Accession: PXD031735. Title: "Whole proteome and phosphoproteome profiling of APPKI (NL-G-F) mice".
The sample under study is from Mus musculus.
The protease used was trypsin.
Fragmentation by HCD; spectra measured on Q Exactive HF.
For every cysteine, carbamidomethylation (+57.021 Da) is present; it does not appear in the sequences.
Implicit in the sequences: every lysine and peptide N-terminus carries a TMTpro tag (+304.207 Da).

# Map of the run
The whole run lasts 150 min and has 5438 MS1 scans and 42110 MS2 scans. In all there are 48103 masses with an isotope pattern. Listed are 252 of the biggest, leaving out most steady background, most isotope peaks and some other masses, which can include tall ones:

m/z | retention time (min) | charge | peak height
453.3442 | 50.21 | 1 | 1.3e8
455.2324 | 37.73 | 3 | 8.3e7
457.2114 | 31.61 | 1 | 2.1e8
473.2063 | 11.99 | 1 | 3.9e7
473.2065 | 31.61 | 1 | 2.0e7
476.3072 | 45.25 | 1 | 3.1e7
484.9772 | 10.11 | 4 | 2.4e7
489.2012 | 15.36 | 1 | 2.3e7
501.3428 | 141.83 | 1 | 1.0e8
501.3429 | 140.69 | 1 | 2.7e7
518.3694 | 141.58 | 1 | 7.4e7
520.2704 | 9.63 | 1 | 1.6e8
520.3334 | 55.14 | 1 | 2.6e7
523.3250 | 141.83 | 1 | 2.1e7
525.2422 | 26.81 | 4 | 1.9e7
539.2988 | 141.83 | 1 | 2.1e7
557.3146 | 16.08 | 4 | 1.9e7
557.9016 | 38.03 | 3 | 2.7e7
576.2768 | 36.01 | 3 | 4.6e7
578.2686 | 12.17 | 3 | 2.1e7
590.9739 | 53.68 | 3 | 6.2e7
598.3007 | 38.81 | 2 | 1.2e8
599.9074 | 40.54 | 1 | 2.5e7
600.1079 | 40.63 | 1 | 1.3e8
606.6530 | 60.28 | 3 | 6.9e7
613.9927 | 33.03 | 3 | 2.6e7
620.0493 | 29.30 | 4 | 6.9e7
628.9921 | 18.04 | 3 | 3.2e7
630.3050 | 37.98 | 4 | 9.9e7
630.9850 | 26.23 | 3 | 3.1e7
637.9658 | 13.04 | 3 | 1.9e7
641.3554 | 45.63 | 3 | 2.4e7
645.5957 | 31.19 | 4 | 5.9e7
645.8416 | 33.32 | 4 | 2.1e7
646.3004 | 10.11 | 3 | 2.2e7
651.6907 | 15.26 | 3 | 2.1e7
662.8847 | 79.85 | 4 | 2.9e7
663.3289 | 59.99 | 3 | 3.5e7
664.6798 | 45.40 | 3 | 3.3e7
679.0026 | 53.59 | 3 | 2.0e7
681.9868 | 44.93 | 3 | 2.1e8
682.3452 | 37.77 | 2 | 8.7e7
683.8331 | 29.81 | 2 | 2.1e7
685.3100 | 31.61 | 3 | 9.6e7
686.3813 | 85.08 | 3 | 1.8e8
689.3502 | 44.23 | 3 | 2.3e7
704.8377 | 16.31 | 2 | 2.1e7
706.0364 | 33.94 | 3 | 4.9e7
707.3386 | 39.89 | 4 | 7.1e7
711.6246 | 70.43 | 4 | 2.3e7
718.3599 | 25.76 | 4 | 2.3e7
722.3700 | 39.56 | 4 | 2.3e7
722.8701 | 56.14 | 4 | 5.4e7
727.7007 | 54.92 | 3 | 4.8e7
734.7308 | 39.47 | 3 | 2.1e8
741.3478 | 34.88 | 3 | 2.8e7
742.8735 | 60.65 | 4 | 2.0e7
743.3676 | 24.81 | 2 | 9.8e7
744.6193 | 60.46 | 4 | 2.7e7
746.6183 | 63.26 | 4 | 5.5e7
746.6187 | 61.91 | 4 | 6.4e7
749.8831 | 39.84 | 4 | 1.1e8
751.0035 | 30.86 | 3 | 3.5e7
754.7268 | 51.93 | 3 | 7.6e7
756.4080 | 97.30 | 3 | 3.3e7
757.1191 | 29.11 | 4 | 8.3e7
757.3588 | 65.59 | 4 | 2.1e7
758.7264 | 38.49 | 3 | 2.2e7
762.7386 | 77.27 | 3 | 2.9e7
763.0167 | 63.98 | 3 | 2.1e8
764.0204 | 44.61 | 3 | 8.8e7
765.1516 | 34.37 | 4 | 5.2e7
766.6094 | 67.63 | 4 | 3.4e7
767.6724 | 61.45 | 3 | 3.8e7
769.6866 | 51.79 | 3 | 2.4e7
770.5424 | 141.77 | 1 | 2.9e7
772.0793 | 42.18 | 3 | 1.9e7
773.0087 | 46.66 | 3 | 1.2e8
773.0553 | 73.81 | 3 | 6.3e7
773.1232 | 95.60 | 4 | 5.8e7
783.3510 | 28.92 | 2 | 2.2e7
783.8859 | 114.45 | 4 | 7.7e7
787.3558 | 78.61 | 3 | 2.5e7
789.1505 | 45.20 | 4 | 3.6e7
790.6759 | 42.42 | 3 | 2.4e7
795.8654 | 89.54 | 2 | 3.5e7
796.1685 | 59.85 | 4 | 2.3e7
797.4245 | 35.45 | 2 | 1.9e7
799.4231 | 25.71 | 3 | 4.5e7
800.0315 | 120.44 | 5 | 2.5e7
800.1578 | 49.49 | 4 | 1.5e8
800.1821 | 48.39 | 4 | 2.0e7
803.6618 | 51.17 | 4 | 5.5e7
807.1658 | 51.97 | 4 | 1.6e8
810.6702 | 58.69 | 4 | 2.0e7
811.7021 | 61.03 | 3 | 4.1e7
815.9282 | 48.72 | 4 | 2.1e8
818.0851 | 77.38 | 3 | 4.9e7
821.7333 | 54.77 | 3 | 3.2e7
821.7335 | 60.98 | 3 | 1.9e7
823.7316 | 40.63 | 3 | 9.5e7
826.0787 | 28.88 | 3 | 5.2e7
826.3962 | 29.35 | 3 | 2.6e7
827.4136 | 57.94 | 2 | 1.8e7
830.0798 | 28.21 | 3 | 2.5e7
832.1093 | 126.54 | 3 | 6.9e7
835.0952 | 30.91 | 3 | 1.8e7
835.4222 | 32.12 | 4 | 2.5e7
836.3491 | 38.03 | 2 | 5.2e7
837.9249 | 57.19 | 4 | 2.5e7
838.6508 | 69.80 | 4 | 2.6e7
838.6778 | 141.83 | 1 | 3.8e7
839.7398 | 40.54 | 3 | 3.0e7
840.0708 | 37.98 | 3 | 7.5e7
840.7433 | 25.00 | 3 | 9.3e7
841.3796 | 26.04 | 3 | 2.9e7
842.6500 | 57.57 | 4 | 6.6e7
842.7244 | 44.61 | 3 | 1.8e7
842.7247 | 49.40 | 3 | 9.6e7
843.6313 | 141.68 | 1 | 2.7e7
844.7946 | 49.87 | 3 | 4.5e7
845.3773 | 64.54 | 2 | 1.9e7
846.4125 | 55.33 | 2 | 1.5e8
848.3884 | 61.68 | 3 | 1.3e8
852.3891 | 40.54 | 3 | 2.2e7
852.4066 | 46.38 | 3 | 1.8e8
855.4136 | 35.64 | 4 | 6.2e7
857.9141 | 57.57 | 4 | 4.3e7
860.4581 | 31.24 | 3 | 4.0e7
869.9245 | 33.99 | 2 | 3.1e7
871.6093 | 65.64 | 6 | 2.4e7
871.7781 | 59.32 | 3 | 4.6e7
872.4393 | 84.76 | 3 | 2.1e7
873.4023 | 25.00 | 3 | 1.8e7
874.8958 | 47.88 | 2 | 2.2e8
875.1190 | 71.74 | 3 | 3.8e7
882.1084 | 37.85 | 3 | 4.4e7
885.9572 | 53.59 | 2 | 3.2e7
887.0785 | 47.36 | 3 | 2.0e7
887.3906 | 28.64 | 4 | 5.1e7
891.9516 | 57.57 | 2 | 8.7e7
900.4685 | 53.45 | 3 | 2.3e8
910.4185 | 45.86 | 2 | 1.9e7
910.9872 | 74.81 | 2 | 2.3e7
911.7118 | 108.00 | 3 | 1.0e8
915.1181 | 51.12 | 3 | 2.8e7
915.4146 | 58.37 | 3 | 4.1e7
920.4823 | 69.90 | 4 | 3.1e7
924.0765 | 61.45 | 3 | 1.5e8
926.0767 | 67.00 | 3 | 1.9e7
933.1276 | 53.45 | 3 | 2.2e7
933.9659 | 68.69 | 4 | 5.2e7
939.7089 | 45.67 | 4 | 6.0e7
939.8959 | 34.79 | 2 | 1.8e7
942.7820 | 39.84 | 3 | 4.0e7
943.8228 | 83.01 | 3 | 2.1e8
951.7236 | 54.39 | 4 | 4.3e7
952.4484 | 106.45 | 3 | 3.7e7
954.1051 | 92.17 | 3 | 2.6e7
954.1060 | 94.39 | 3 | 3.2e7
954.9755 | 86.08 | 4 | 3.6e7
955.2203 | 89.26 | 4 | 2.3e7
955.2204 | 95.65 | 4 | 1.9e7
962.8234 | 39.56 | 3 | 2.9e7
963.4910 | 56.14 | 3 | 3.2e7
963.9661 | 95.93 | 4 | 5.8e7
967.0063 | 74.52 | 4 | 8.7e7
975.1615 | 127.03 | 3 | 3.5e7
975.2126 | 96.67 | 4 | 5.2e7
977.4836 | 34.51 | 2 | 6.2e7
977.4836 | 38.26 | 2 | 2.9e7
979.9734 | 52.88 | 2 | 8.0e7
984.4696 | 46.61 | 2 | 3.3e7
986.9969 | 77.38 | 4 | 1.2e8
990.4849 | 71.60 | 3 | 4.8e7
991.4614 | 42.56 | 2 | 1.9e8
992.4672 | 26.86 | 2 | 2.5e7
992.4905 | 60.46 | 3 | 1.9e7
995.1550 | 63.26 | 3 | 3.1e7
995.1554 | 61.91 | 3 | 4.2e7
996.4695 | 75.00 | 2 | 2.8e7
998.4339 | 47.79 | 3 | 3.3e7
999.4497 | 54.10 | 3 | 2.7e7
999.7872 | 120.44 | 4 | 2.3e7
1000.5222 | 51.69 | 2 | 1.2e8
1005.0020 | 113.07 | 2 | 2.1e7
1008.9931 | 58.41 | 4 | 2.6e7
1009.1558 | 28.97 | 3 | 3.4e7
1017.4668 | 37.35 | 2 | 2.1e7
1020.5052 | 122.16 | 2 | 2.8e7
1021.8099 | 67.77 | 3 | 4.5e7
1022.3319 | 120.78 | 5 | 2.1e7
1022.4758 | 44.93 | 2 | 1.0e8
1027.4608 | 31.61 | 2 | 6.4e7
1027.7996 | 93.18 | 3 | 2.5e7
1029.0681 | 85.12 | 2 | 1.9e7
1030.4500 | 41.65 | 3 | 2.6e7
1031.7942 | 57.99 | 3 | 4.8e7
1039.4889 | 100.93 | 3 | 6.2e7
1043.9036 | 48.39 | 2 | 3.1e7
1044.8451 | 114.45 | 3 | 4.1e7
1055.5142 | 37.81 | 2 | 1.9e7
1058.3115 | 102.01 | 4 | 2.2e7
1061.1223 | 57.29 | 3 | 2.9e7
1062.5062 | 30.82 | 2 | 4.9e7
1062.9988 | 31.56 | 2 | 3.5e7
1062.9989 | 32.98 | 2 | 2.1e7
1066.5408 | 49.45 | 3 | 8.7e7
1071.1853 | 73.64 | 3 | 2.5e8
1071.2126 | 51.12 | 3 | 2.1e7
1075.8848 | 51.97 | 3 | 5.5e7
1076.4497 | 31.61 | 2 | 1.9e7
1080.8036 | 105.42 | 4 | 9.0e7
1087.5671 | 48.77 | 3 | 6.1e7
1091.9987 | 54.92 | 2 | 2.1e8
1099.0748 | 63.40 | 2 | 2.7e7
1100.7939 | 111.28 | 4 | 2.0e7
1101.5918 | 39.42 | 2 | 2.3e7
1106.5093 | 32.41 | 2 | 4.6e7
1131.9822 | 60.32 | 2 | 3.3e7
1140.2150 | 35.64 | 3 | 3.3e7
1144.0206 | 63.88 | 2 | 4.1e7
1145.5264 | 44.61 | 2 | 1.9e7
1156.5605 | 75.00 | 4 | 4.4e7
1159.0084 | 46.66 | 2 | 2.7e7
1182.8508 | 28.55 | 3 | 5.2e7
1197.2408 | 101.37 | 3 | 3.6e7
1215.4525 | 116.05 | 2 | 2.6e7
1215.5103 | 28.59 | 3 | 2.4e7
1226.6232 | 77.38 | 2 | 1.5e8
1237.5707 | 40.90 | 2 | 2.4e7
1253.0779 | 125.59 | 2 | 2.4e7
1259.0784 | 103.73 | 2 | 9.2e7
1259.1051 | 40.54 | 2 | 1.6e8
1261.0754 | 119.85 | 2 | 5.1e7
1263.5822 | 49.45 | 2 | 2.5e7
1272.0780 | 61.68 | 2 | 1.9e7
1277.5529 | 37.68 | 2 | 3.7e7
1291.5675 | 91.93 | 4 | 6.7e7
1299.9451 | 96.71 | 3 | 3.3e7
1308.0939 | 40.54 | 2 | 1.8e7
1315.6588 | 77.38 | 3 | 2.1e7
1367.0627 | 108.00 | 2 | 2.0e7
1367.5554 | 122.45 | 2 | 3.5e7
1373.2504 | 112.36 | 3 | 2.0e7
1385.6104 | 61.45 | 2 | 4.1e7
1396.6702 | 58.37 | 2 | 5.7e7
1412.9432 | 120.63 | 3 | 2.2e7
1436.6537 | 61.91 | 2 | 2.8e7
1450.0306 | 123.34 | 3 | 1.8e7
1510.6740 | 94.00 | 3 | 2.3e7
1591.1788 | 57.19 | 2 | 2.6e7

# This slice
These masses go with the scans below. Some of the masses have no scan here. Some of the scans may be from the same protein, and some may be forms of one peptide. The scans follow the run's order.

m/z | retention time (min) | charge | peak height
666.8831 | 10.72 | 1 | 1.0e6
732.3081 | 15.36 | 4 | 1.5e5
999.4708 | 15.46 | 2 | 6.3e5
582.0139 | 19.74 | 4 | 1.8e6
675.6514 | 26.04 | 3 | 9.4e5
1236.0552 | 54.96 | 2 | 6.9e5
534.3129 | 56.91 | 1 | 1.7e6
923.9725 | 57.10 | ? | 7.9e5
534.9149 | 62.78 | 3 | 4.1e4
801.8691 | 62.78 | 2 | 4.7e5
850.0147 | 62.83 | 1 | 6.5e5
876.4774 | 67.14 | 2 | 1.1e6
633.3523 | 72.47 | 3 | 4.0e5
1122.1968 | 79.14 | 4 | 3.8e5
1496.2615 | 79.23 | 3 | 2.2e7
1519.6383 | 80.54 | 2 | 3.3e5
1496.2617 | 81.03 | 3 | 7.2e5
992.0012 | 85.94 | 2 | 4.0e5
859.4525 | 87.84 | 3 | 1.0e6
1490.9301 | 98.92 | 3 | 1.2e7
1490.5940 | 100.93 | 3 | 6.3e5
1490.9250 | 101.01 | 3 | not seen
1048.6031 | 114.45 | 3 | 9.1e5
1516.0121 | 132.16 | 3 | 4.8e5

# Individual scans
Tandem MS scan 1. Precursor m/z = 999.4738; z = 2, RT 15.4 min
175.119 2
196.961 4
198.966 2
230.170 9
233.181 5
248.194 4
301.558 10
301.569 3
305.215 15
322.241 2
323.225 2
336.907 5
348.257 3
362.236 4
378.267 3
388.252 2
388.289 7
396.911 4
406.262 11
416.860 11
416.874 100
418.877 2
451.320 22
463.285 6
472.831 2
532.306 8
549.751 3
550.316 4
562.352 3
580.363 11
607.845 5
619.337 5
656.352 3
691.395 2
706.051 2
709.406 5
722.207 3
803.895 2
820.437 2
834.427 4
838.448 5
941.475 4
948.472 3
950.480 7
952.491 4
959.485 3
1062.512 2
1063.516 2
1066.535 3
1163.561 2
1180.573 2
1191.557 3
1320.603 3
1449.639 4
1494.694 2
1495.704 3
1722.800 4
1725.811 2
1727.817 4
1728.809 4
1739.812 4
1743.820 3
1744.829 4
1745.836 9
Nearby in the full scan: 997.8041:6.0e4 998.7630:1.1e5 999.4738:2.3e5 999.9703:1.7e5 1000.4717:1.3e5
Candidates, best first:
  TGSS(+79.97)TNNNEEEK [medium, 80%]
  TGSST(+79.97)NNNEEEK [very low, 10%]
  TGS(+79.97)STNNNEEEK [very low, 10%]
The fragments leave the site open.
Ions assigned (best match): intact tag 305.215 | a1+ 378.267 | b1+ 406.262 | y1+ 451.320 | b2+ 463.285 | b3-H2O+ 532.306 | b3+ 550.316 | y2-H2O+ 562.352 | y2+ 580.363 | b4-H3PO4+ 619.337 | y3-H2O+ 691.395 | y3+ 709.406 | y4-H2O+ 820.437 | b6-H3PO4+ 834.427 | y4+ 838.448 | b7-H3PO4+ 948.472 | precursor-H3PO4++ 950.480 | y5+ 952.491 | b8-H3PO4+ 1062.512 | b8-H3PO4+ iso1 1063.516 | y6+ 1066.535 | y7-NH3+ 1163.561 | y7+ 1180.573 | b9-H3PO4+ 1191.557 | b10-H3PO4+ 1320.603 | b11-H3PO4+ 1449.639 | y11-H3PO4+ 1494.694 | y11-H3PO4+ iso1 1495.704

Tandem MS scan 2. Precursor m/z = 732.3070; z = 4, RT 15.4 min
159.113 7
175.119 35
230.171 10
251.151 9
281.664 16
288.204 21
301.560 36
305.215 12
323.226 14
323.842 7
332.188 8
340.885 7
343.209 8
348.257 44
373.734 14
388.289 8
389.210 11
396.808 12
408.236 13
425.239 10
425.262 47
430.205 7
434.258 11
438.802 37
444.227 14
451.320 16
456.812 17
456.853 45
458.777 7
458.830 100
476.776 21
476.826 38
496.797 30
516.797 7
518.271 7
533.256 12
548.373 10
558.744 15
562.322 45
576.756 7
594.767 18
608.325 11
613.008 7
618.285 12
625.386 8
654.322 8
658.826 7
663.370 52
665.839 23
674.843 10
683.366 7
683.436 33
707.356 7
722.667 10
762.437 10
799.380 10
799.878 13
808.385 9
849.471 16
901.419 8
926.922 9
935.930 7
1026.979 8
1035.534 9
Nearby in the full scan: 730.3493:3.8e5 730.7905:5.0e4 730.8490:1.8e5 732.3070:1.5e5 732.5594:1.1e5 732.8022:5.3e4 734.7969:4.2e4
Candidates, best first:
  ERREEQT(+79.97)DT(+79.97)S(+79.97)DGESVTHHIR [fairly high, 90%]
Ions assigned: y1+ 175.119 | y4++ 281.664 | y2+ 288.204 | intact tag 305.215 | y5++ 332.188 | b3++ 373.734 | y3-NH3+ 408.236 | y7++ 425.239 | y3+ 425.262 | b1+ 434.258 | y9++ 518.271 | y4+ 562.322 | b7-H3PO4++ 608.325 | y5+ 663.370 | b8-H3PO4++ 665.839 | y6+ 762.437 | y7+ 849.471 | y9+ 1035.534

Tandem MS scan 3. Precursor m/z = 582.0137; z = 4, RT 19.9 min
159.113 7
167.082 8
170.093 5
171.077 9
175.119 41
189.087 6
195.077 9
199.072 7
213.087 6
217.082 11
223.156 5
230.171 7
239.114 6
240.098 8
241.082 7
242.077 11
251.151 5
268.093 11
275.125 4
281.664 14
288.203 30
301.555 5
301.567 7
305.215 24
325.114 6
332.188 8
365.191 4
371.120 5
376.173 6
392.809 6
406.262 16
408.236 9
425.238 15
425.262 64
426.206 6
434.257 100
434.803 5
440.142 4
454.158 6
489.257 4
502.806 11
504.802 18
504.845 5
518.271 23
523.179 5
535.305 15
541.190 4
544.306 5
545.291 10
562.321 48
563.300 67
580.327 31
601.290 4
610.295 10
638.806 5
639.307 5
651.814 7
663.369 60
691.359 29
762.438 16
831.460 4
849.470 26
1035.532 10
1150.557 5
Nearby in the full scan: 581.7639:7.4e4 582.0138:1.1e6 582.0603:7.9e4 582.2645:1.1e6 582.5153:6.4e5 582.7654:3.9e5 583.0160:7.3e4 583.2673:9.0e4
Compared with scan 2, this peptide measures about 601.17 Da lighter. Recurring here: scan 2's y4++, y5+, y5++, y6+, y7+, y7++, y9+ and y9++.
Candidates, best first:
  EEQTDTS(+79.97)DGESVTHHIR [medium, 70%]
  EEQT(+79.97)DTSDGESVTHHIR [very low, 15%]
  EEQTDT(+79.97)SDGESVTHHIR [very low, 10%]
The fragments leave the site open.
Ions assigned (best match): y1+ 175.119 | internal TD-CO 189.087 | internal TD-H2O 199.072 | internal TD 217.082 | internal HI-CO 223.156 | internal TH 239.114 | internal HI 251.151 | internal HH 275.125 | y4++ 281.664 | y2+ 288.203 | intact tag 305.215 | y5++ 332.188 | internal THH 376.173 | a1+ 406.262 | y3-NH3+ 408.236 | y7++ 425.238 | y3+ 425.262 | b1+ 434.257 | internal THHI 489.257 | y9++ 518.271 | a2+ 535.305 | b2-H2O+ 545.291 | y4+ 562.321 | b2+ 563.300 | y11-H3PO4++ 610.295 | y5+ 663.369 | b3+ 691.359 | y6+ 762.438 | y7-H2O+ 831.460 | y7+ 849.470 | y9+ 1035.532 | y10+ 1150.557

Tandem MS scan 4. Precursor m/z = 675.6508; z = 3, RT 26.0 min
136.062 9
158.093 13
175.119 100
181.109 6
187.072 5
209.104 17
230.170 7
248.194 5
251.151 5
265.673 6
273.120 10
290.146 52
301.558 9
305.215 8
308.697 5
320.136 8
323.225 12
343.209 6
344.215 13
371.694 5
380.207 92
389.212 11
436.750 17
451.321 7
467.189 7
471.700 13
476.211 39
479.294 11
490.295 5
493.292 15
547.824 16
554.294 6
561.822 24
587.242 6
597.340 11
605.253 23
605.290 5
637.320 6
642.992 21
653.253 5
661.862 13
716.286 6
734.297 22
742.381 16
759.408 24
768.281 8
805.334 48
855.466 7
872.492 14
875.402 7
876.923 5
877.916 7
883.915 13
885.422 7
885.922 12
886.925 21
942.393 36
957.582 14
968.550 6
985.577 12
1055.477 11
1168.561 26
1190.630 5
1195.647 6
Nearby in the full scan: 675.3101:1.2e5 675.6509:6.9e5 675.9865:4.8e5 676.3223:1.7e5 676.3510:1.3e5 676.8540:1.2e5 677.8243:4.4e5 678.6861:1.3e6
Candidates, best first:
  S(+79.97)RNDLIHAEEGEDR [high, 99%]
Ions assigned: y1-NH3+ 158.093 | y1+ 175.119 | internal HA-CO 181.109 | internal EG 187.072 | internal HA 209.104 | internal IH 251.151 | b2-H3PO4++ 265.673 | y2-NH3+ 273.120 | y2+ 290.146 | intact tag 305.215 | b4-H3PO4++ 380.207 | b5-H3PO4++ 436.750 | internal HAEE 467.189 | y8++ 471.700 | y4+ 476.211 | b6-H3PO4++ 493.292 | b7-H3PO4++ 561.822 | y5-H2O+ 587.242 | b8-H3PO4++ 597.340 | y5+ 605.253 | b8-H2O++ 637.320 | precursor-H3PO4+++ 642.992 | b9-H3PO4++ 661.862 | y6-H2O+ 716.286 | y6+ 734.297 | b4-H3PO4+ 759.408 | y7+ 805.334 | b5-H3PO4+ 872.492 | b13-H3PO4++ 876.923 | y8+ 942.393 | b6-H3PO4+ 985.577 | y9+ 1055.477 | y10+ 1168.561

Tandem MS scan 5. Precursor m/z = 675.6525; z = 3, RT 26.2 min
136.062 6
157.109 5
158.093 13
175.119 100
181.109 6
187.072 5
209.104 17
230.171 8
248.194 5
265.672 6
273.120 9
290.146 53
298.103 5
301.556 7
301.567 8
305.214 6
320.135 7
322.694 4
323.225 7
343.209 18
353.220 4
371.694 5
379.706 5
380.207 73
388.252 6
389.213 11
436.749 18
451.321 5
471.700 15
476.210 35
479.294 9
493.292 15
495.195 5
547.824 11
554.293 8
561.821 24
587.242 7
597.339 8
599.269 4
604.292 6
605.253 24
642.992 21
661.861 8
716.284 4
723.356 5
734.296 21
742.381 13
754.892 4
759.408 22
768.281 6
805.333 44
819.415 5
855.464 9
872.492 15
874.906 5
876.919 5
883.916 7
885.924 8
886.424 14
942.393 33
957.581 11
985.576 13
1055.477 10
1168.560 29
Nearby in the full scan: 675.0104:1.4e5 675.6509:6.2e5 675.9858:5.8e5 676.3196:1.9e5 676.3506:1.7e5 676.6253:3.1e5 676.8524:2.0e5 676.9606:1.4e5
The same precursor as scan 4 and at about the same time. Recurring here: that scan's y4+, y5+, y6+, y7+, y8+, y8++, y9+ and y10+.
Candidates, best first:
  S(+79.97)RNDLIHAEEGEDR [high, 99%]
Ions assigned: y1-H2O+ 157.109 | y1-NH3+ 158.093 | y1+ 175.119 | internal HA-CO 181.109 | internal EG 187.072 | internal HA 209.104 | b2-H3PO4++ 265.672 | y2-NH3+ 273.120 | y2+ 290.146 | intact tag 305.214 | b3-H3PO4++ 322.694 | b4-H3PO4++ 380.207 | b5-H3PO4++ 436.749 | y8++ 471.700 | y4+ 476.210 | b6-H3PO4++ 493.292 | b7-H3PO4++ 561.821 | y5-H2O+ 587.242 | b8-H3PO4++ 597.339 | y5+ 605.253 | precursor-H3PO4+++ 642.992 | b9-H3PO4++ 661.861 | y6-H2O+ 716.284 | y6+ 734.296 | b11-H3PO4++ 754.892 | b4-H3PO4+ 759.408 | y7+ 805.333 | b12-H3PO4++ 819.415 | b5-H3PO4+ 872.492 | y8+ 942.393 | b6-H3PO4+ 985.576 | y9+ 1055.477 | y10+ 1168.560

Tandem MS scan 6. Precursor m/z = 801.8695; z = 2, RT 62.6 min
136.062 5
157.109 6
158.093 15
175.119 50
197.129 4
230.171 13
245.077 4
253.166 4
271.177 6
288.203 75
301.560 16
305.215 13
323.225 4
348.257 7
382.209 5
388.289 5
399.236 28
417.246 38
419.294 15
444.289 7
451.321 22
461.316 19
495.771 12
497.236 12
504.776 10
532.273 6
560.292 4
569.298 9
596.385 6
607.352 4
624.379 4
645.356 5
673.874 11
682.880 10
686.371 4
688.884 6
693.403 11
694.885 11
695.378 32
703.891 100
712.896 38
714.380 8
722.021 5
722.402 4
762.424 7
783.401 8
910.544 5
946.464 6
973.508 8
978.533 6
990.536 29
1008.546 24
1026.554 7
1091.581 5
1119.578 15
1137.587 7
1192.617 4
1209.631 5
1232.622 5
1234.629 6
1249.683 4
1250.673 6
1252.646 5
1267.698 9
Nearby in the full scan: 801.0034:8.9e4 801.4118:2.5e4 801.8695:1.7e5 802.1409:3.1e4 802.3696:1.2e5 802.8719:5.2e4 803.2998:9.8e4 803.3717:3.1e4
Candidates, best first:
  RYS(+79.97)S(+79.97)LDELR [high, 99%]
Ions assigned: y1-H2O+ 157.109 | y1-NH3+ 158.093 | y1+ 175.119 | y2-NH3+ 271.177 | y2+ 288.203 | intact tag 305.215 | y3-H2O+ 399.236 | y3+ 417.246 | b1+ 461.316 | y4+ 532.273 | a2+ 596.385 | b2-NH3+ 607.352 | b2+ 624.379 | y5+ 645.356 | b3-H3PO4+ 693.403 | y6-H3PO4+ 714.380

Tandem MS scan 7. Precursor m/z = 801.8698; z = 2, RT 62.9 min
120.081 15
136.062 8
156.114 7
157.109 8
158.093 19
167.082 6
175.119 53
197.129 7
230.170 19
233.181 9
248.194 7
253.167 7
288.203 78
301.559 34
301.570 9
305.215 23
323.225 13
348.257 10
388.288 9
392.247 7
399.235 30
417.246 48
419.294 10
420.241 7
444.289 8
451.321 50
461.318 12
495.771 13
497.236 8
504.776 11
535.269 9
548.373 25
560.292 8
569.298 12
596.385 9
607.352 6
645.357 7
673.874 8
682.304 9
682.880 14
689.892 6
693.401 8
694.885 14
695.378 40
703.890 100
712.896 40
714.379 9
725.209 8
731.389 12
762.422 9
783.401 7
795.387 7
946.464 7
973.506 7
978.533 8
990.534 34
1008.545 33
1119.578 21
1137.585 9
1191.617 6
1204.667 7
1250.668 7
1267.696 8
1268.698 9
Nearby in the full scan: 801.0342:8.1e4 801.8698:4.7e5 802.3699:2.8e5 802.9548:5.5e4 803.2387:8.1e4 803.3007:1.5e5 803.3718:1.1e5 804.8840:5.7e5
Same precursor as scan 6 and at about the same time. Recurring here: scan 6's b1+, y1+, y2+, y3+ and y5+.
Candidates, best first:
  RYS(+79.97)S(+79.97)LDELR [high, 99%]
Ions assigned: y1-H2O+ 157.109 | y1-NH3+ 158.093 | y1+ 175.119 | y2+ 288.203 | intact tag 305.215 | y3-H2O+ 399.235 | y3+ 417.246 | b1+ 461.318 | a2+ 596.385 | b2-NH3+ 607.352 | y5+ 645.357 | b3-H3PO4+ 693.401 | y6-H3PO4+ 714.379

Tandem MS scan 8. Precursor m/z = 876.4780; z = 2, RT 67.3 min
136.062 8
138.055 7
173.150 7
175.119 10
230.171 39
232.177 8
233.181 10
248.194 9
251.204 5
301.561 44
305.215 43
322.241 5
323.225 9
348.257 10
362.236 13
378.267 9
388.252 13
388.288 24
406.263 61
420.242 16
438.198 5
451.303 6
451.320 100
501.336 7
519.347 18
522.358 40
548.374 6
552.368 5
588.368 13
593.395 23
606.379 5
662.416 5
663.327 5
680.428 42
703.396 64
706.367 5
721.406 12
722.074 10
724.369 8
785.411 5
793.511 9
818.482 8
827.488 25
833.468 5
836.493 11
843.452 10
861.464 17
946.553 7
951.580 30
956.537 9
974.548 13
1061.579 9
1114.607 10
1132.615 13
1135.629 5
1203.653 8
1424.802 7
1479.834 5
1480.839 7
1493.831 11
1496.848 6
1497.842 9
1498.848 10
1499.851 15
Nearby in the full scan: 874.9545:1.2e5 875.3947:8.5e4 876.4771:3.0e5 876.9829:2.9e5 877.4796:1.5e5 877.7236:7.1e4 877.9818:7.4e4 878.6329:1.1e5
Candidates, best first:
  TISDGT(+79.97)ISAAK [medium, 65%]
  TIS(+79.97)DGTISAAK [very low, 30%]
The fragments leave the site open.
Ions assigned (best match): intact tag 305.215 | a1+ 378.267 | y5-H2O++ 388.252 | b1+ 406.263 | y1+ 451.320 | b2-H2O+ 501.336 | b2+ 519.347 | y2+ 522.358 | b3-H2O+ 588.368 | y3+ 593.395 | b3+ 606.379 | y4-H2O+ 662.416 | y4+ 680.428 | b4-H2O+ 703.396 | b4+ 721.406 | y5+ 793.511 | precursor-H3PO4++ 827.488 | b6-H3PO4+ 861.464 | b7-H3PO4+ 974.548 | b8-H3PO4+ 1061.579 | b9-H3PO4+ 1132.615 | y9-H3PO4+ 1135.629 | b10-H3PO4+ 1203.653

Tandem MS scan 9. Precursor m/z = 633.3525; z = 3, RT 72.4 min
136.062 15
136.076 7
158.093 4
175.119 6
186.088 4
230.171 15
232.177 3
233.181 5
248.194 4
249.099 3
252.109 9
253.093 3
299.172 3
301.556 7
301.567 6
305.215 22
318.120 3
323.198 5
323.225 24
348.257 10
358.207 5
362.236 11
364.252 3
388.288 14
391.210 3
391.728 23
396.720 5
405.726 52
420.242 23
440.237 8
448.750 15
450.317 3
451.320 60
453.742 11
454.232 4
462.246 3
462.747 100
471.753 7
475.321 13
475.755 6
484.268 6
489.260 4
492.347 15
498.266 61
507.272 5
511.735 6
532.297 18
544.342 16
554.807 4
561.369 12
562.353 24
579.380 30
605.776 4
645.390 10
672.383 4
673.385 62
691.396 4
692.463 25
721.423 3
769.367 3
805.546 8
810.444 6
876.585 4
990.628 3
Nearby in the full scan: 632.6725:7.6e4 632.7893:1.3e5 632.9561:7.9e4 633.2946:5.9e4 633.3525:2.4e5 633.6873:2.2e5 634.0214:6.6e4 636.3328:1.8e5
Candidates, best first:
  GLS(+79.97)EHNALLQK [high, 99%]
Ions assigned: internal NA-CO 158.093 | internal NA 186.088 | internal HN 252.109 | internal NAL 299.172 | intact tag 305.215 | b1+ 362.236 | b5-H3PO4++ 405.726 | y1+ 451.320 | b6-H3PO4++ 462.747 | b2+ 475.321 | b7-H3PO4++ 498.266 | b6++ 511.735 | b3-H3PO4+ 544.342 | b8-H3PO4++ 554.807 | y2-H2O+ 561.369 | y2-NH3+ 562.353 | y2+ 579.380 | b4-H3PO4+ 673.385 | y3+ 692.463 | y4+ 805.546 | b5-H3PO4+ 810.444 | y5+ 876.585 | y6+ 990.628

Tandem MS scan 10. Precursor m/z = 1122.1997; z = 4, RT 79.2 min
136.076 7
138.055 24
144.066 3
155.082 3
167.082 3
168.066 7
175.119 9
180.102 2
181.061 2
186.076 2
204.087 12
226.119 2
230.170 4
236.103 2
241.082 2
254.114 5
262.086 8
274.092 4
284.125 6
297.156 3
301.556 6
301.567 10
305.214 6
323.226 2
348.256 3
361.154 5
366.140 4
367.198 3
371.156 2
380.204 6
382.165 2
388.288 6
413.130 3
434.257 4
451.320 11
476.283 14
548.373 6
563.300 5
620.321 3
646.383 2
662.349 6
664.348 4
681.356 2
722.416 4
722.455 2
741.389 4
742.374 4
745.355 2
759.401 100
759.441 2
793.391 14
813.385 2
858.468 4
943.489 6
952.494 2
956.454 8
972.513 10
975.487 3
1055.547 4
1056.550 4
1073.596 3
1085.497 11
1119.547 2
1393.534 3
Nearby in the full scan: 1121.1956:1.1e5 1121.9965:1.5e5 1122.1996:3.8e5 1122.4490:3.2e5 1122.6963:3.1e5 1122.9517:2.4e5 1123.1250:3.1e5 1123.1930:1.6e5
Candidates, best first:
  EETEYEYSGSEEEDDSHGEEGEPS(+79.97)S(+79.97)IM(+15.99)NVPGESTLR isolated at M+1 [very low, 10%]
  EETEYEYS(+79.97)GSEEEDDSHGEEGEPS(+79.97)SIM(+15.99)NVPGESTLR isolated at M+1 [very low, 10%]
  EETEYEYS(+79.97)GSEEEDDSHGEEGEPSS(+79.97)IM(+15.99)NVPGESTLR isolated at M+1 [very low, 5%]
  EETEYEYSGSEEEDDS(+79.97)HGEEGEPS(+79.97)SIM(+15.99)NVPGESTLR isolated at M+1 [very low, 5%]
  something unlisted [medium, 70%]
The fragments leave the site open.
Ions assigned (best match): immonium Y 136.076 | internal PG 155.082 | y1+ 175.119 | internal M(+15.99)N 262.086 | internal GEP 284.125 | intact tag 305.214 | internal M(+15.99)NV 361.154 | internal PGES 371.156 | y7++ 380.204 | b1+ 434.257 | y4+ 476.283 | b2+ 563.300 | y6+ 662.349 | b3+ 664.348 | y7-H2O+ 741.389 | y7-NH3+ 742.374 | y7+ 759.401 | b4+ 793.391 | y8+ 858.468 | b5+ 956.454 | y9+ 972.513 | y10-CH4SO+ 1055.547 | y10-CH4SO+ iso1 1056.550 | b6+ 1085.497 | y10+ 1119.547

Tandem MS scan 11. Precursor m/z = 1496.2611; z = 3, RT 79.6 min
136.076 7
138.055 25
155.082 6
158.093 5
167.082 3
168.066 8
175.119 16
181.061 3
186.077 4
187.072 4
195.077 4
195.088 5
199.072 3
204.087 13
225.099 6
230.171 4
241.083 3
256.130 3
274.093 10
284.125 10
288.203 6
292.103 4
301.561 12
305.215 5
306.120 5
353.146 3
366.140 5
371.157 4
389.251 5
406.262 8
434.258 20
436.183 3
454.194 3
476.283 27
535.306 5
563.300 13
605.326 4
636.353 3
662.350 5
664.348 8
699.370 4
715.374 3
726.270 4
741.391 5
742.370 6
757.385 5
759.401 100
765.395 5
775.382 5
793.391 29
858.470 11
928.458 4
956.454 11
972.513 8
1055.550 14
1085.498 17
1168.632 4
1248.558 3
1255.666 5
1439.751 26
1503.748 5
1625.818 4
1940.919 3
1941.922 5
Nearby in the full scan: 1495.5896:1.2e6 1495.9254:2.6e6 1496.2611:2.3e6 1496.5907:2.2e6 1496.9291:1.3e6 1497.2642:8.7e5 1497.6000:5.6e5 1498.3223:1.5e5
Candidates, best first:
  EETEYEYS(+79.97)GSEEEDDS(+79.97)HGEEGEPSSIM(+15.99)NVPGESTLR isolated at M+2 [very low, 25%]
  EETEYEYS(+79.97)GS(+79.97)EEEDDSHGEEGEPSSIM(+15.99)NVPGESTLR isolated at M+2 [very low, 25%]
  EETEYEYSGS(+79.97)EEEDDS(+79.97)HGEEGEPSSIM(+15.99)NVPGESTLR isolated at M+2 [very low, 25%]
  something unlisted [very low, 25%]
The fragments leave the site open.
Ions assigned (best match): immonium Y 136.076 | internal PG 155.082 | y1-NH3+ 158.093 | y1+ 175.119 | internal GE 187.072 | internal HG 195.088 | internal GEP 284.125 | y2+ 288.203 | intact tag 305.215 | internal GEPS 371.157 | y3+ 389.251 | a1+ 406.262 | b1+ 434.258 | y4+ 476.283 | a2+ 535.306 | b2+ 563.300 | y5+ 605.326 | a3+ 636.353 | y6+ 662.350 | b3+ 664.348 | y7-H2O+ 741.391 | y7-NH3+ 742.370 | y7+ 759.401 | a4+ 765.395 | b4-H2O+ 775.382 | b4+ 793.391 | y8+ 858.470 | a5+ 928.458 | b5+ 956.454 | y9+ 972.513 | y10-CH4SO+ 1055.550 | b6+ 1085.498 | y11-CH4SO+ 1168.632 | b7+ 1248.558 | y12-CH4SO+ 1255.666 | y14-CH4SO+ 1439.751 | y14+ 1503.748 | y16-CH4SO+ 1625.818 | y19-CH4SO+ 1940.919 | y19-CH4SO+ iso1 1941.922

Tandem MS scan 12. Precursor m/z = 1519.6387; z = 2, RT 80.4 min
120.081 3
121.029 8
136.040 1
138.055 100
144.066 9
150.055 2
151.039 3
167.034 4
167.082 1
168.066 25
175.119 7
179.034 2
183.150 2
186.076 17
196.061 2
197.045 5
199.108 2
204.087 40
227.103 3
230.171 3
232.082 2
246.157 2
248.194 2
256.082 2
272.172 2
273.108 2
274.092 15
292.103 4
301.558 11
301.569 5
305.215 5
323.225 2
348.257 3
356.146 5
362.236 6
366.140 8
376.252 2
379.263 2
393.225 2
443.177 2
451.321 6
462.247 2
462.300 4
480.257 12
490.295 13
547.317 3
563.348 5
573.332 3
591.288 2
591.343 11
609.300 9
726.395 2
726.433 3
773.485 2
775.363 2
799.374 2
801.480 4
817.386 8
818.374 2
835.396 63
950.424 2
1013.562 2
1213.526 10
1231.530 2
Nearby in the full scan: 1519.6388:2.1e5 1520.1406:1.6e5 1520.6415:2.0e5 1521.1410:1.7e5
Candidates, best first:
  GQTPLT(+79.97)EGS(+79.97)EDLDGHSDPEESFAR [low, 50%]
  GQTPLT(+79.97)EGSEDLDGHS(+79.97)DPEESFAR [very low, 30%]
  GQTPLTEGS(+79.97)EDLDGHS(+79.97)DPEESFAR [very low, 20%]
The fragments leave the site open.
Ions assigned (best match): immonium F 120.081 | y1+ 175.119 | y2+ 246.157 | intact tag 305.215 | internal PEE 356.146 | b1+ 362.236 | y3+ 393.225 | internal PEES 443.177 | y4-H2O+ 462.247 | a2+ 462.300 | y4+ 480.257 | b2+ 490.295 | a3+ 563.348 | b3-H2O+ 573.332 | y5-H2O+ 591.288 | b3+ 591.343 | y5+ 609.300 | a5+ 773.485 | b5+ 801.480 | y7-H2O+ 817.386 | y7-NH3+ 818.374 | y7+ 835.396 | y8+ 950.424 | b7-H3PO4+ 1013.562 | y11-H2O+ 1213.526 | y11+ 1231.530

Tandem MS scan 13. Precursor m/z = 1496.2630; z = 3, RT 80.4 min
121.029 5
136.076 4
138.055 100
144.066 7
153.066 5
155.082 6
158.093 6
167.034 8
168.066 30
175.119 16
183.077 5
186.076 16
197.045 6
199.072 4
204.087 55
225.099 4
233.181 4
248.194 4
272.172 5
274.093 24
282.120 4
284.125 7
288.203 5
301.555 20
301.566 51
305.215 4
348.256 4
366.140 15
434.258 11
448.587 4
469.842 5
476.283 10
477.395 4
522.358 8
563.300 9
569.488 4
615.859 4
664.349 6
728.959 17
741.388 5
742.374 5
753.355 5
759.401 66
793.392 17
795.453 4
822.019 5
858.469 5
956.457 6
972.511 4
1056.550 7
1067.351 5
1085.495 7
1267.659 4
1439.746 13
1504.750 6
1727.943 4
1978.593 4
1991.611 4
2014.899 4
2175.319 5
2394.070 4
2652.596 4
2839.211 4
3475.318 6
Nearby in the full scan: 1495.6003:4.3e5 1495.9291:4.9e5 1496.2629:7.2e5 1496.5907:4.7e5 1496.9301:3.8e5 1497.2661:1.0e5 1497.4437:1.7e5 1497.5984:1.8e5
Candidates, best first:
  EETEYEYS(+79.97)GSEEEDDSHGEEGEPSS(+79.97)IM(+15.99)NVPGESTLR isolated at M+2 [very low, 10%]
  EETEYEY(+79.97)SGSEEEDDSHGEEGEPSS(+79.97)IM(+15.99)NVPGESTLR isolated at M+2 [very low, 10%]
  EETEYEYS(+79.97)GSEEEDDSHGEEGEPS(+79.97)SIM(+15.99)NVPGESTLR isolated at M+2 [very low, 10%]
  EETEYEY(+79.97)SGSEEEDDSHGEEGEPS(+79.97)SIM(+15.99)NVPGESTLR isolated at M+2 [very low, 10%]
  something unlisted [low, 60%]
The fragments leave the site open.
Ions assigned (best match): immonium Y 136.076 | y1-NH3+ 158.093 | y1+ 175.119 | internal SHG 282.120 | internal GEP 284.125 | y2+ 288.203 | intact tag 305.215 | b1+ 434.258 | y4+ 476.283 | b2+ 563.300 | b3+ 664.349 | y7-H2O+ 741.388 | y7-NH3+ 742.374 | y7+ 759.401 | b4+ 793.392 | y8+ 858.469 | b5+ 956.457 | y9+ 972.511 | b6+ 1085.495

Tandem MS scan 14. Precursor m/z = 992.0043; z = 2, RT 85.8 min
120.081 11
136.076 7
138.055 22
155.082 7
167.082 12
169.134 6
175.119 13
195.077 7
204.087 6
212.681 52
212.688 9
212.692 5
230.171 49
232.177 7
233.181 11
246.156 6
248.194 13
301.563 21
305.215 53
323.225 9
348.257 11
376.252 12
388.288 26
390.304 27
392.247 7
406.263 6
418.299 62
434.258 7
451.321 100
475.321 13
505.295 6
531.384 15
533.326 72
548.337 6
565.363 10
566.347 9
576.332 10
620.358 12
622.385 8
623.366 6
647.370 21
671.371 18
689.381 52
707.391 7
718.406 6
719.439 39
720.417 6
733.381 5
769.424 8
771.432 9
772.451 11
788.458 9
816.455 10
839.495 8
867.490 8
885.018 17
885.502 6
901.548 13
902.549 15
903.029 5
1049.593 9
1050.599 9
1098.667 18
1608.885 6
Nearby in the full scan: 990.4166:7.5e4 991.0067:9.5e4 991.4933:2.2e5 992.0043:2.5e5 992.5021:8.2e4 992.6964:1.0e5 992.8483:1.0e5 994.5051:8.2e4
Candidates, best first:
  LDSS(+79.97)PVLS(+79.97)PGNK isolated at M+1 [high, 99%]
Ions assigned: intact tag 305.215 | a1+ 390.304 | b1+ 418.299 | y1+ 451.321 | b2+ 533.326 | y2-NH3+ 548.337 | y2+ 565.363 | b3+ 620.358 | y3+ 622.385 | b4-H3PO4+ 689.381 | y4+ 719.439 | y5-H3PO4+ 788.458 | b6-H3PO4+ 885.502 | y6-H3PO4+ 901.548 | y6-H3PO4+ iso1 902.549

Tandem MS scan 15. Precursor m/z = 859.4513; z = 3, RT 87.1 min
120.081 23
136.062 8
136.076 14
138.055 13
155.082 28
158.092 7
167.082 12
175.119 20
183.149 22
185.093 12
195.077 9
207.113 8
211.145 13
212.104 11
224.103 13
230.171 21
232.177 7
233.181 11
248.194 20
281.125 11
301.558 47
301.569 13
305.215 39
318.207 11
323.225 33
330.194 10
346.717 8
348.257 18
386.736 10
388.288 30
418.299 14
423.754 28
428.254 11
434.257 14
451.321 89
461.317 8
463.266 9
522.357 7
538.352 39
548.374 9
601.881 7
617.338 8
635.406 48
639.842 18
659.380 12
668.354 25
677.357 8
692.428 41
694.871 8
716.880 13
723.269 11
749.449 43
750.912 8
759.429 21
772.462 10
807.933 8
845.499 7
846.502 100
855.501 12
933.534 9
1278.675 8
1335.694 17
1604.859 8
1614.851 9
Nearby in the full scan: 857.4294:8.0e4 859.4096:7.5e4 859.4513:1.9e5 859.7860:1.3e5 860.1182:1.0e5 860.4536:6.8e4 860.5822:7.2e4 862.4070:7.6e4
Candidates, best first:
  RES(+79.97)LTSFGNGPLSPGGPSK [high, 98%]
Ions assigned: immonium F 120.081 | internal GP 155.082 | internal SP-H2O 167.082 | internal PL-CO 183.149 | internal SP 185.093 | internal PL 211.145 | internal PGG 212.104 | intact tag 305.215 | y3++ 318.207 | b3-H3PO4++ 330.194 | y4++ 346.717 | b4-H3PO4++ 386.736 | y6++ 423.754 | y1+ 451.321 | b1+ 461.317 | y2+ 538.352 | y3+ 635.406 | b9-H3PO4++ 639.842 | b3-H3PO4+ 659.380 | b10-H3PO4++ 668.354 | y4+ 692.428 | b11-H3PO4++ 716.880 | y5+ 749.449 | y13-H2O++ 750.912 | b4-H3PO4+ 772.462 | y6+ 846.502 | y7+ 933.534 | b9-H3PO4+ 1278.675 | b10-H3PO4+ 1335.694

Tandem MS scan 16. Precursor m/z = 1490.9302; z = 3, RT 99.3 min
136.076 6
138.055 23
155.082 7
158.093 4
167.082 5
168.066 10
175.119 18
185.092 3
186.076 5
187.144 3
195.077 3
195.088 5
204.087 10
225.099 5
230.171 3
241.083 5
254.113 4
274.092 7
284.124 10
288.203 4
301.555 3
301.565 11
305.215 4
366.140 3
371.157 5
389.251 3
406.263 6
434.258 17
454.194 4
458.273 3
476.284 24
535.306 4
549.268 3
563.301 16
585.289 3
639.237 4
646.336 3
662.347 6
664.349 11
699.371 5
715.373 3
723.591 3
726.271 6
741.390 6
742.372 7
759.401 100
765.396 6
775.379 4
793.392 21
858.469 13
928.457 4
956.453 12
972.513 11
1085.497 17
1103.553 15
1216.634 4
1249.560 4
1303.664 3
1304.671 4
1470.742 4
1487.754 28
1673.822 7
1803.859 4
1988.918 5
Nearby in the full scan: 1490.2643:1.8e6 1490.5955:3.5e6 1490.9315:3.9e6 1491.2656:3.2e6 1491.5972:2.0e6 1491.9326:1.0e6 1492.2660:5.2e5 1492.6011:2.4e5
Candidates, best first:
  EETEYEYS(+79.97)GS(+79.97)EEEDDSHGEEGEPSSIMNVPGESTLR isolated at M+2 [very low, 25%]
  EETEYEYS(+79.97)GSEEEDDS(+79.97)HGEEGEPSSIMNVPGESTLR isolated at M+2 [very low, 25%]
  EETEYEYSGS(+79.97)EEEDDS(+79.97)HGEEGEPSSIMNVPGESTLR isolated at M+2 [very low, 20%]
  EETEYEY(+79.97)S(+79.97)GSEEEDDSHGEEGEPSSIMNVPGESTLR isolated at M+2 [very low, 10%]
  something unlisted [very low, 20%]
The fragments leave the site open.
Ions assigned (best match): immonium Y 136.076 | internal PG 155.082 | y1-NH3+ 158.093 | internal PS-H2O 167.082 | y1+ 175.119 | internal PS 185.092 | internal HG 195.088 | internal SH 225.099 | internal GEP 284.124 | y2+ 288.203 | intact tag 305.215 | internal GEPS 371.157 | y3+ 389.251 | a1+ 406.263 | b1+ 434.258 | y4-H2O+ 458.273 | y4+ 476.284 | a2+ 535.306 | b2+ 563.301 | internal PGESTL 585.289 | b3-H2O+ 646.336 | y6+ 662.347 | b3+ 664.349 | y7-H2O+ 741.390 | y7-NH3+ 742.372 | y7+ 759.401 | a4+ 765.396 | b4-H2O+ 775.379 | b4+ 793.392 | y8+ 858.469 | a5+ 928.457 | b5+ 956.453 | y9+ 972.513 | b6+ 1085.497 | y10+ 1103.553 | y11+ 1216.634 | y12+ 1303.664 | y12+ iso1 1304.671 | y14+ 1487.754 | y16+ 1673.822 | y19+ 1988.918

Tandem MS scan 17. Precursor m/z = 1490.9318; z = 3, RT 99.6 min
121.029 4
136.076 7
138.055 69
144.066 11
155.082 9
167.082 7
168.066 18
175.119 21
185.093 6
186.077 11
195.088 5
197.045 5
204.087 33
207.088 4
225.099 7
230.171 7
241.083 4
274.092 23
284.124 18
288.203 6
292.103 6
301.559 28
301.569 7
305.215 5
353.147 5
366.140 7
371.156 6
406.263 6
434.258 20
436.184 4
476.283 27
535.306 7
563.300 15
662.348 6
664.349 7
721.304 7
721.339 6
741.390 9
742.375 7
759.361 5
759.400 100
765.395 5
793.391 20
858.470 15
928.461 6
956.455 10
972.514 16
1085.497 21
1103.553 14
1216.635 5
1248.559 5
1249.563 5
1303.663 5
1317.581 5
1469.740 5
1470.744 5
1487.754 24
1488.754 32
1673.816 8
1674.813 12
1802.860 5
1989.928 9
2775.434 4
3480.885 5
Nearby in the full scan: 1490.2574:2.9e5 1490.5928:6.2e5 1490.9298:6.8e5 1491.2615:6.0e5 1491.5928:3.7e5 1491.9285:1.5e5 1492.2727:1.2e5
Candidates, best first:
  EETEYEYSGS(+79.97)EEEDDS(+79.97)HGEEGEPSSIMNVPGESTLR isolated at M+2 [very low, 35%]
  EETEYEYS(+79.97)GS(+79.97)EEEDDSHGEEGEPSSIMNVPGESTLR isolated at M+2 [very low, 30%]
  EETEYEYS(+79.97)GSEEEDDS(+79.97)HGEEGEPSSIMNVPGESTLR isolated at M+2 [very low, 30%]
The fragments leave the site open.
Ions assigned (best match): immonium Y 136.076 | internal PG 155.082 | internal PS-H2O 167.082 | y1+ 175.119 | internal PS 185.093 | internal HG 195.088 | internal GEP 284.124 | y2+ 288.203 | intact tag 305.215 | internal GEPS 371.156 | a1+ 406.263 | b1+ 434.258 | y4+ 476.283 | a2+ 535.306 | b2+ 563.300 | y6+ 662.348 | b3+ 664.349 | y7-H2O+ 741.390 | y7-NH3+ 742.375 | y7+ 759.400 | a4+ 765.395 | b4+ 793.391 | y8+ 858.470 | a5+ 928.461 | b5+ 956.455 | y9+ 972.514 | b6+ 1085.497 | y10+ 1103.553 | y11+ 1216.635 | b7+ 1248.559 | b7+ iso1 1249.563 | y12+ 1303.663 | b8-H2O+ 1317.581 | y14-H2O+ 1469.740 | y14-H2O+ iso1 1470.744 | y14+ 1487.754 | y14+ iso1 1488.754 | y16+ 1673.816 | y16+ iso1 1674.813 | y17+ 1802.860

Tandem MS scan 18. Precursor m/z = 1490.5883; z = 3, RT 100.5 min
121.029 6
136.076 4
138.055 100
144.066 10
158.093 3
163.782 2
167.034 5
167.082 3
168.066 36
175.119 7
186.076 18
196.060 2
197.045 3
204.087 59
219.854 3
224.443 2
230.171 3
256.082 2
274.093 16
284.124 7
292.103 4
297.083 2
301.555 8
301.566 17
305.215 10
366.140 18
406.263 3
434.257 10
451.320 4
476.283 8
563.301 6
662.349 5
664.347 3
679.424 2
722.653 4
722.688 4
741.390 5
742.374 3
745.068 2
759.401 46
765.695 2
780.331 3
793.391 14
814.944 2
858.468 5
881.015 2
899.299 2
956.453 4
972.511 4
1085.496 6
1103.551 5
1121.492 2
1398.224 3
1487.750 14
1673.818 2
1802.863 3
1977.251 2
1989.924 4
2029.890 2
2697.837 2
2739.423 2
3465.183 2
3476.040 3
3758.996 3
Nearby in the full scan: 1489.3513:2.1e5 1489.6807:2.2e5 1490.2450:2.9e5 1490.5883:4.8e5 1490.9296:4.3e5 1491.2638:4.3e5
Candidates, best first:
  EETEYEYS(+79.97)GSEEEDDS(+79.97)HGEEGEPSSIMNVPGESTLR isolated at M+1 [very low, 25%]
  EETEYEYS(+79.97)GS(+79.97)EEEDDSHGEEGEPSSIMNVPGESTLR isolated at M+1 [very low, 15%]
  EETEYEYSGS(+79.97)EEEDDS(+79.97)HGEEGEPSSIMNVPGESTLR isolated at M+1 [very low, 15%]
  EETEYEY(+79.97)S(+79.97)GSEEEDDSHGEEGEPSSIMNVPGESTLR isolated at M+1 [very low, 10%]
  something unlisted [very low, 35%]
The fragments leave the site open.
Ions assigned (best match): immonium Y 136.076 | y1-NH3+ 158.093 | y1+ 175.119 | internal GEP 284.124 | intact tag 305.215 | a1+ 406.263 | b1+ 434.257 | y4+ 476.283 | b2+ 563.301 | y6+ 662.349 | b3+ 664.347 | y7-H2O+ 741.390 | y7-NH3+ 742.374 | y7+ 759.401 | b4+ 793.391 | y8+ 858.468 | b5+ 956.453 | y9+ 972.511 | b6+ 1085.496 | y10+ 1103.551 | y14+ 1487.750 | y16+ 1673.818 | y17+ 1802.863

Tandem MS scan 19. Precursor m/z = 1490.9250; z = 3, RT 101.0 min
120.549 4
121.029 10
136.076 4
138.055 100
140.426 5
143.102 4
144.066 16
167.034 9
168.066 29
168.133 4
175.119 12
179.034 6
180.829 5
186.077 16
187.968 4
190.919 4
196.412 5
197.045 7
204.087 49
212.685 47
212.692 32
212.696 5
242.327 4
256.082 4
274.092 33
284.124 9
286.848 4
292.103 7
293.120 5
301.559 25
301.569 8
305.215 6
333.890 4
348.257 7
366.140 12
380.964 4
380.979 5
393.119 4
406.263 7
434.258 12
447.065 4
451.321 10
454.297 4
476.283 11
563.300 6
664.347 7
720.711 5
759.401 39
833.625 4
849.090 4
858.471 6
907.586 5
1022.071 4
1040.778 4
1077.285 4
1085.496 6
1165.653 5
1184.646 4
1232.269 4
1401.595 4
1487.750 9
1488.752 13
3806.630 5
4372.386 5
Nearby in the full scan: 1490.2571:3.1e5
Candidates, best first:
  EETEYEY(+79.97)S(+79.97)GSEEEDDSHGEEGEPSSIMN(+0.98)VPGESTLR isolated at M+1 [very low, 30%]
  EETEYEY(+79.97)S(+79.97)GSEEEDDSHGEEGEPSSIMNVPGESTLR isolated at M+2 [very low, 10%]
  EETEYEY(+79.97)SGSEEEDDS(+79.97)HGEEGEPSSIMNVPGESTLR isolated at M+2 [very low, 10%]
  EETEYEYS(+79.97)GSEEEDDS(+79.97)HGEEGEPSSIMNVPGESTLR isolated at M+2 [very low, 10%]
  something unlisted [low, 40%]
Ions assigned (best match): immonium Y 136.076 | y1+ 175.119 | intact tag 305.215 | a1+ 406.263 | b1+ 434.258 | y4+ 476.283 | b2+ 563.300 | b3+ 664.347 | y7+ 759.401 | y8+ 858.471 | b6+ 1085.496

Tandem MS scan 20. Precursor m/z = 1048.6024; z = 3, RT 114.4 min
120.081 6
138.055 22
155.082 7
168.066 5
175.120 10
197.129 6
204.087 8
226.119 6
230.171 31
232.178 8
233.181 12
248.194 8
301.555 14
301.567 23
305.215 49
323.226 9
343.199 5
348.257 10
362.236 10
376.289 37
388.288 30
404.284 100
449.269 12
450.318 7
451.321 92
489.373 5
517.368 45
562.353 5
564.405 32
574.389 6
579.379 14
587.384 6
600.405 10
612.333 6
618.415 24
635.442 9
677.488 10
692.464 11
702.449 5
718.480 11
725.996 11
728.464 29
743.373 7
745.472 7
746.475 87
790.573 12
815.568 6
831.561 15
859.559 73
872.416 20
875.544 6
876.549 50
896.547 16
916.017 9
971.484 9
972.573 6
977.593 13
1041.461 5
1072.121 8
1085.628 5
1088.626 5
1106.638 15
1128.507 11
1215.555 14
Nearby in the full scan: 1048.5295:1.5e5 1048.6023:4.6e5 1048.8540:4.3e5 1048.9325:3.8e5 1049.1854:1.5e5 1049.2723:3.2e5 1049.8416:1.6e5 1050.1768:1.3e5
Candidates, best first:
  VITQIPGATS(+79.97)PGKVETPSLQK [medium, 75%]
  VITQIPGAT(+79.97)SPGKVETPSLQK [very low, 25%]
The fragments leave the site open.
Ions assigned (best match): internal PG 155.082 | internal PGA 226.119 | intact tag 305.215 | internal ITQ 343.199 | a1+ 376.289 | b1+ 404.284 | y1+ 451.321 | a2+ 489.373 | b2+ 517.368 | y2-NH3+ 562.353 | y2+ 579.379 | internal PGK 587.384 | b3-H2O+ 600.405 | b3+ 618.415 | y3+ 692.464 | a4+ 718.480 | b4-H2O+ 728.464 | b4+ 746.475 | a5+ 831.561 | b5+ 859.559 | y5+ 876.549 | y11++ 896.547 | y6+ 977.593 | y7-H2O+ 1088.626 | y7+ 1106.638

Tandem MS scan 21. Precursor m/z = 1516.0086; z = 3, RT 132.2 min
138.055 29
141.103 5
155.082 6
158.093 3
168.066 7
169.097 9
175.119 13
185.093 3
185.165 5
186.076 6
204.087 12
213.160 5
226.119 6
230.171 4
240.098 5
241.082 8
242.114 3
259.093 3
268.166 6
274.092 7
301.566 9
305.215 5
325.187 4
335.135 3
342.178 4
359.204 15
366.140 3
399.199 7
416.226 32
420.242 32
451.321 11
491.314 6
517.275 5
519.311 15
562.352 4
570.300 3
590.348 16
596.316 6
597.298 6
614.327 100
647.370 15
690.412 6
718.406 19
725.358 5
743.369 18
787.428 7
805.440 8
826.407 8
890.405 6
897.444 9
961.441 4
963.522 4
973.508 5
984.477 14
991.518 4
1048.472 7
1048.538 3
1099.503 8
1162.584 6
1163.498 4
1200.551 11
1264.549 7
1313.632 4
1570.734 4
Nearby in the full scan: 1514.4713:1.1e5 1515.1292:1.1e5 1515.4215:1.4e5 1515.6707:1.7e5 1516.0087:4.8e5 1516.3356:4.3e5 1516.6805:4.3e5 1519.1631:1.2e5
Candidates, best first:
  DVAGASWGNVS(+79.97)GEEEEEEDGPAVLVEQLTDSAM(+15.99)EPTGPSR isolated at M+1 [fairly high, 90%]
  DVAGASWGNVS(+79.97)GEEEEEEDGPAVLVEQ(+0.98)LTDSAM(+15.99)EPTGPSR [very low, 5%]
Deamidation and a 13C precursor both add about 1 Da.
Ions assigned (best match): internal PA-CO 141.103 | internal GP 155.082 | y1-NH3+ 158.093 | internal PA 169.097 | y1+ 175.119 | internal PS 185.093 | internal VL-CO 185.165 | internal VL 213.160 | internal GPA 226.119 | internal EE-H2O 241.082 | internal GPS 242.114 | internal EE 259.093 | internal PAV 268.166 | intact tag 305.215 | internal GPAV 325.187 | y3-NH3+ 342.178 | y3+ 359.204 | y4-NH3+ 399.199 | y4+ 416.226 | b1+ 420.242 | a2+ 491.314 | y5+ 517.275 | b2+ 519.311 | a3+ 562.352 | b3+ 590.348 | y6-H2O+ 596.316 | y6-NH3+ 597.298 | y6+ 614.327 | b4+ 647.370 | a5+ 690.412 | b5+ 718.406 | y7-H2O+ 725.358 | y7+ 743.369 | b6-H2O+ 787.428 | b6+ 805.440 | y8-CH4SO+ 826.407 | y8+ 890.405 | y9-CH4SO+ 897.444 | y9+ 961.441 | a7+ 963.522 | b7-H2O+ 973.508 | y10-CH4SO+ 984.477 | b7+ 991.518 | y10+ 1048.472 | b8+ 1048.538 | y11-CH4SO+ 1099.503 | b9+ 1162.584 | y11+ 1163.498 | y12-CH4SO+ 1200.551 | y12+ 1264.549 | y13-CH4SO+ 1313.632 | y15-CH4SO+ 1570.734

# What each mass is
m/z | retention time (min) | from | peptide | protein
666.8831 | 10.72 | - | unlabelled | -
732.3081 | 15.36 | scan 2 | ERREEQT(+79.97)DT(+79.97)S(+79.97)DGESVTHHIR | Gnl1
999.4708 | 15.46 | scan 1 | TGSS(+79.97)TNNNEEEK (site uncertain) | Gabbr1
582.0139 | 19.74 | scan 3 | EEQTDTS(+79.97)DGESVTHHIR (site uncertain) | Gnl1
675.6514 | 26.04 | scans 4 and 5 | S(+79.97)RNDLIHAEEGEDR | Cacna1b
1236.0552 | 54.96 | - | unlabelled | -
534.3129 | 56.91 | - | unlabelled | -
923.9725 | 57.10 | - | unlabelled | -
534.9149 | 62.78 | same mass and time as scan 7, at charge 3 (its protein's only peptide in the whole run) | RYS(+79.97)S(+79.97)LDELR | gag (rests on one peptide)
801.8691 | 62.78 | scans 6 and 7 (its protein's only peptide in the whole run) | RYS(+79.97)S(+79.97)LDELR | gag (rests on one peptide)
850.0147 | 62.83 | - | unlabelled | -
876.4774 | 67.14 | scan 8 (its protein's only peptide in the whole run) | TISDGT(+79.97)ISAAK (site uncertain) | Fnbp1l (rests on one peptide)
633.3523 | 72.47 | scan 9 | GLS(+79.97)EHNALLQK | Cacna1b
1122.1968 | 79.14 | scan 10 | EETEYEYSGSEEEDDSHGEEGEPS(+79.97)S(+79.97)IM(+15.99)NVPGESTLR isolated at M+1 (only a guess) | Mink1, if the peptide is right
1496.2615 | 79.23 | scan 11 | EETEYEYS(+79.97)GSEEEDDS(+79.97)HGEEGEPSSIM(+15.99)NVPGESTLR isolated at M+2 (only a guess) | Mink1, if the peptide is right
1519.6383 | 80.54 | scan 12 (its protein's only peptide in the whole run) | GQTPLT(+79.97)EGS(+79.97)EDLDGHSDPEESFAR (site uncertain) | Retreg3 (rests on one peptide)
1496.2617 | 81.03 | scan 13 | EETEYEYS(+79.97)GSEEEDDSHGEEGEPSS(+79.97)IM(+15.99)NVPGESTLR isolated at M+2 (only a guess) | Mink1, if the peptide is right
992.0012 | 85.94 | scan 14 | LDSS(+79.97)PVLS(+79.97)PGNK isolated at M+1 | Mink1
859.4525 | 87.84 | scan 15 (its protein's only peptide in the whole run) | RES(+79.97)LTSFGNGPLSPGGPSK | Itpr1 (rests on one peptide)
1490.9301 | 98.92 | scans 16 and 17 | EETEYEYSGS(+79.97)EEEDDS(+79.97)HGEEGEPSSIMNVPGESTLR isolated at M+2 (site uncertain) | Mink1
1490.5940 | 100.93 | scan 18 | EETEYEYS(+79.97)GSEEEDDS(+79.97)HGEEGEPSSIMNVPGESTLR isolated at M+1 (only a guess) | Mink1, if the peptide is right
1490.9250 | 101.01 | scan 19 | EETEYEY(+79.97)S(+79.97)GSEEEDDSHGEEGEPSSIMN(+0.98)VPGESTLR isolated at M+1 (only a guess) | Mink1, if the peptide is right
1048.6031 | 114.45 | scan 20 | VITQIPGATS(+79.97)PGKVETPSLQK (site uncertain) | Gprin1
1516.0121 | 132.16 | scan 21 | DVAGASWGNVS(+79.97)GEEEEEEDGPAVLVEQLTDSAM(+15.99)EPTGPSR isolated at M+1 | Gnl1

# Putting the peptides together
- Scans 2, 3 and 21: 3 peptides of Guanine nucleotide-binding protein-like 1 (Gnl1, P36916). These scans cover residues 42-61 and 314-353 of its 607 residues.
- Scans 4, 5 and 9: 2 peptides of Voltage-dependent N-type calcium channel subunit alpha-1B (Cacna1b, O55017). These scans cover residues 424-437 and 2219-2229 of its 2327 residues.
- Scans 14 and 17: 2 peptides of Misshapen-like kinase 1 (Mink1, Q9JM52). These scans cover residues 317-352 and 743-754 of its 1308 residues. Scans 10, 11, 13, 16, 18 and 19 may belong here too.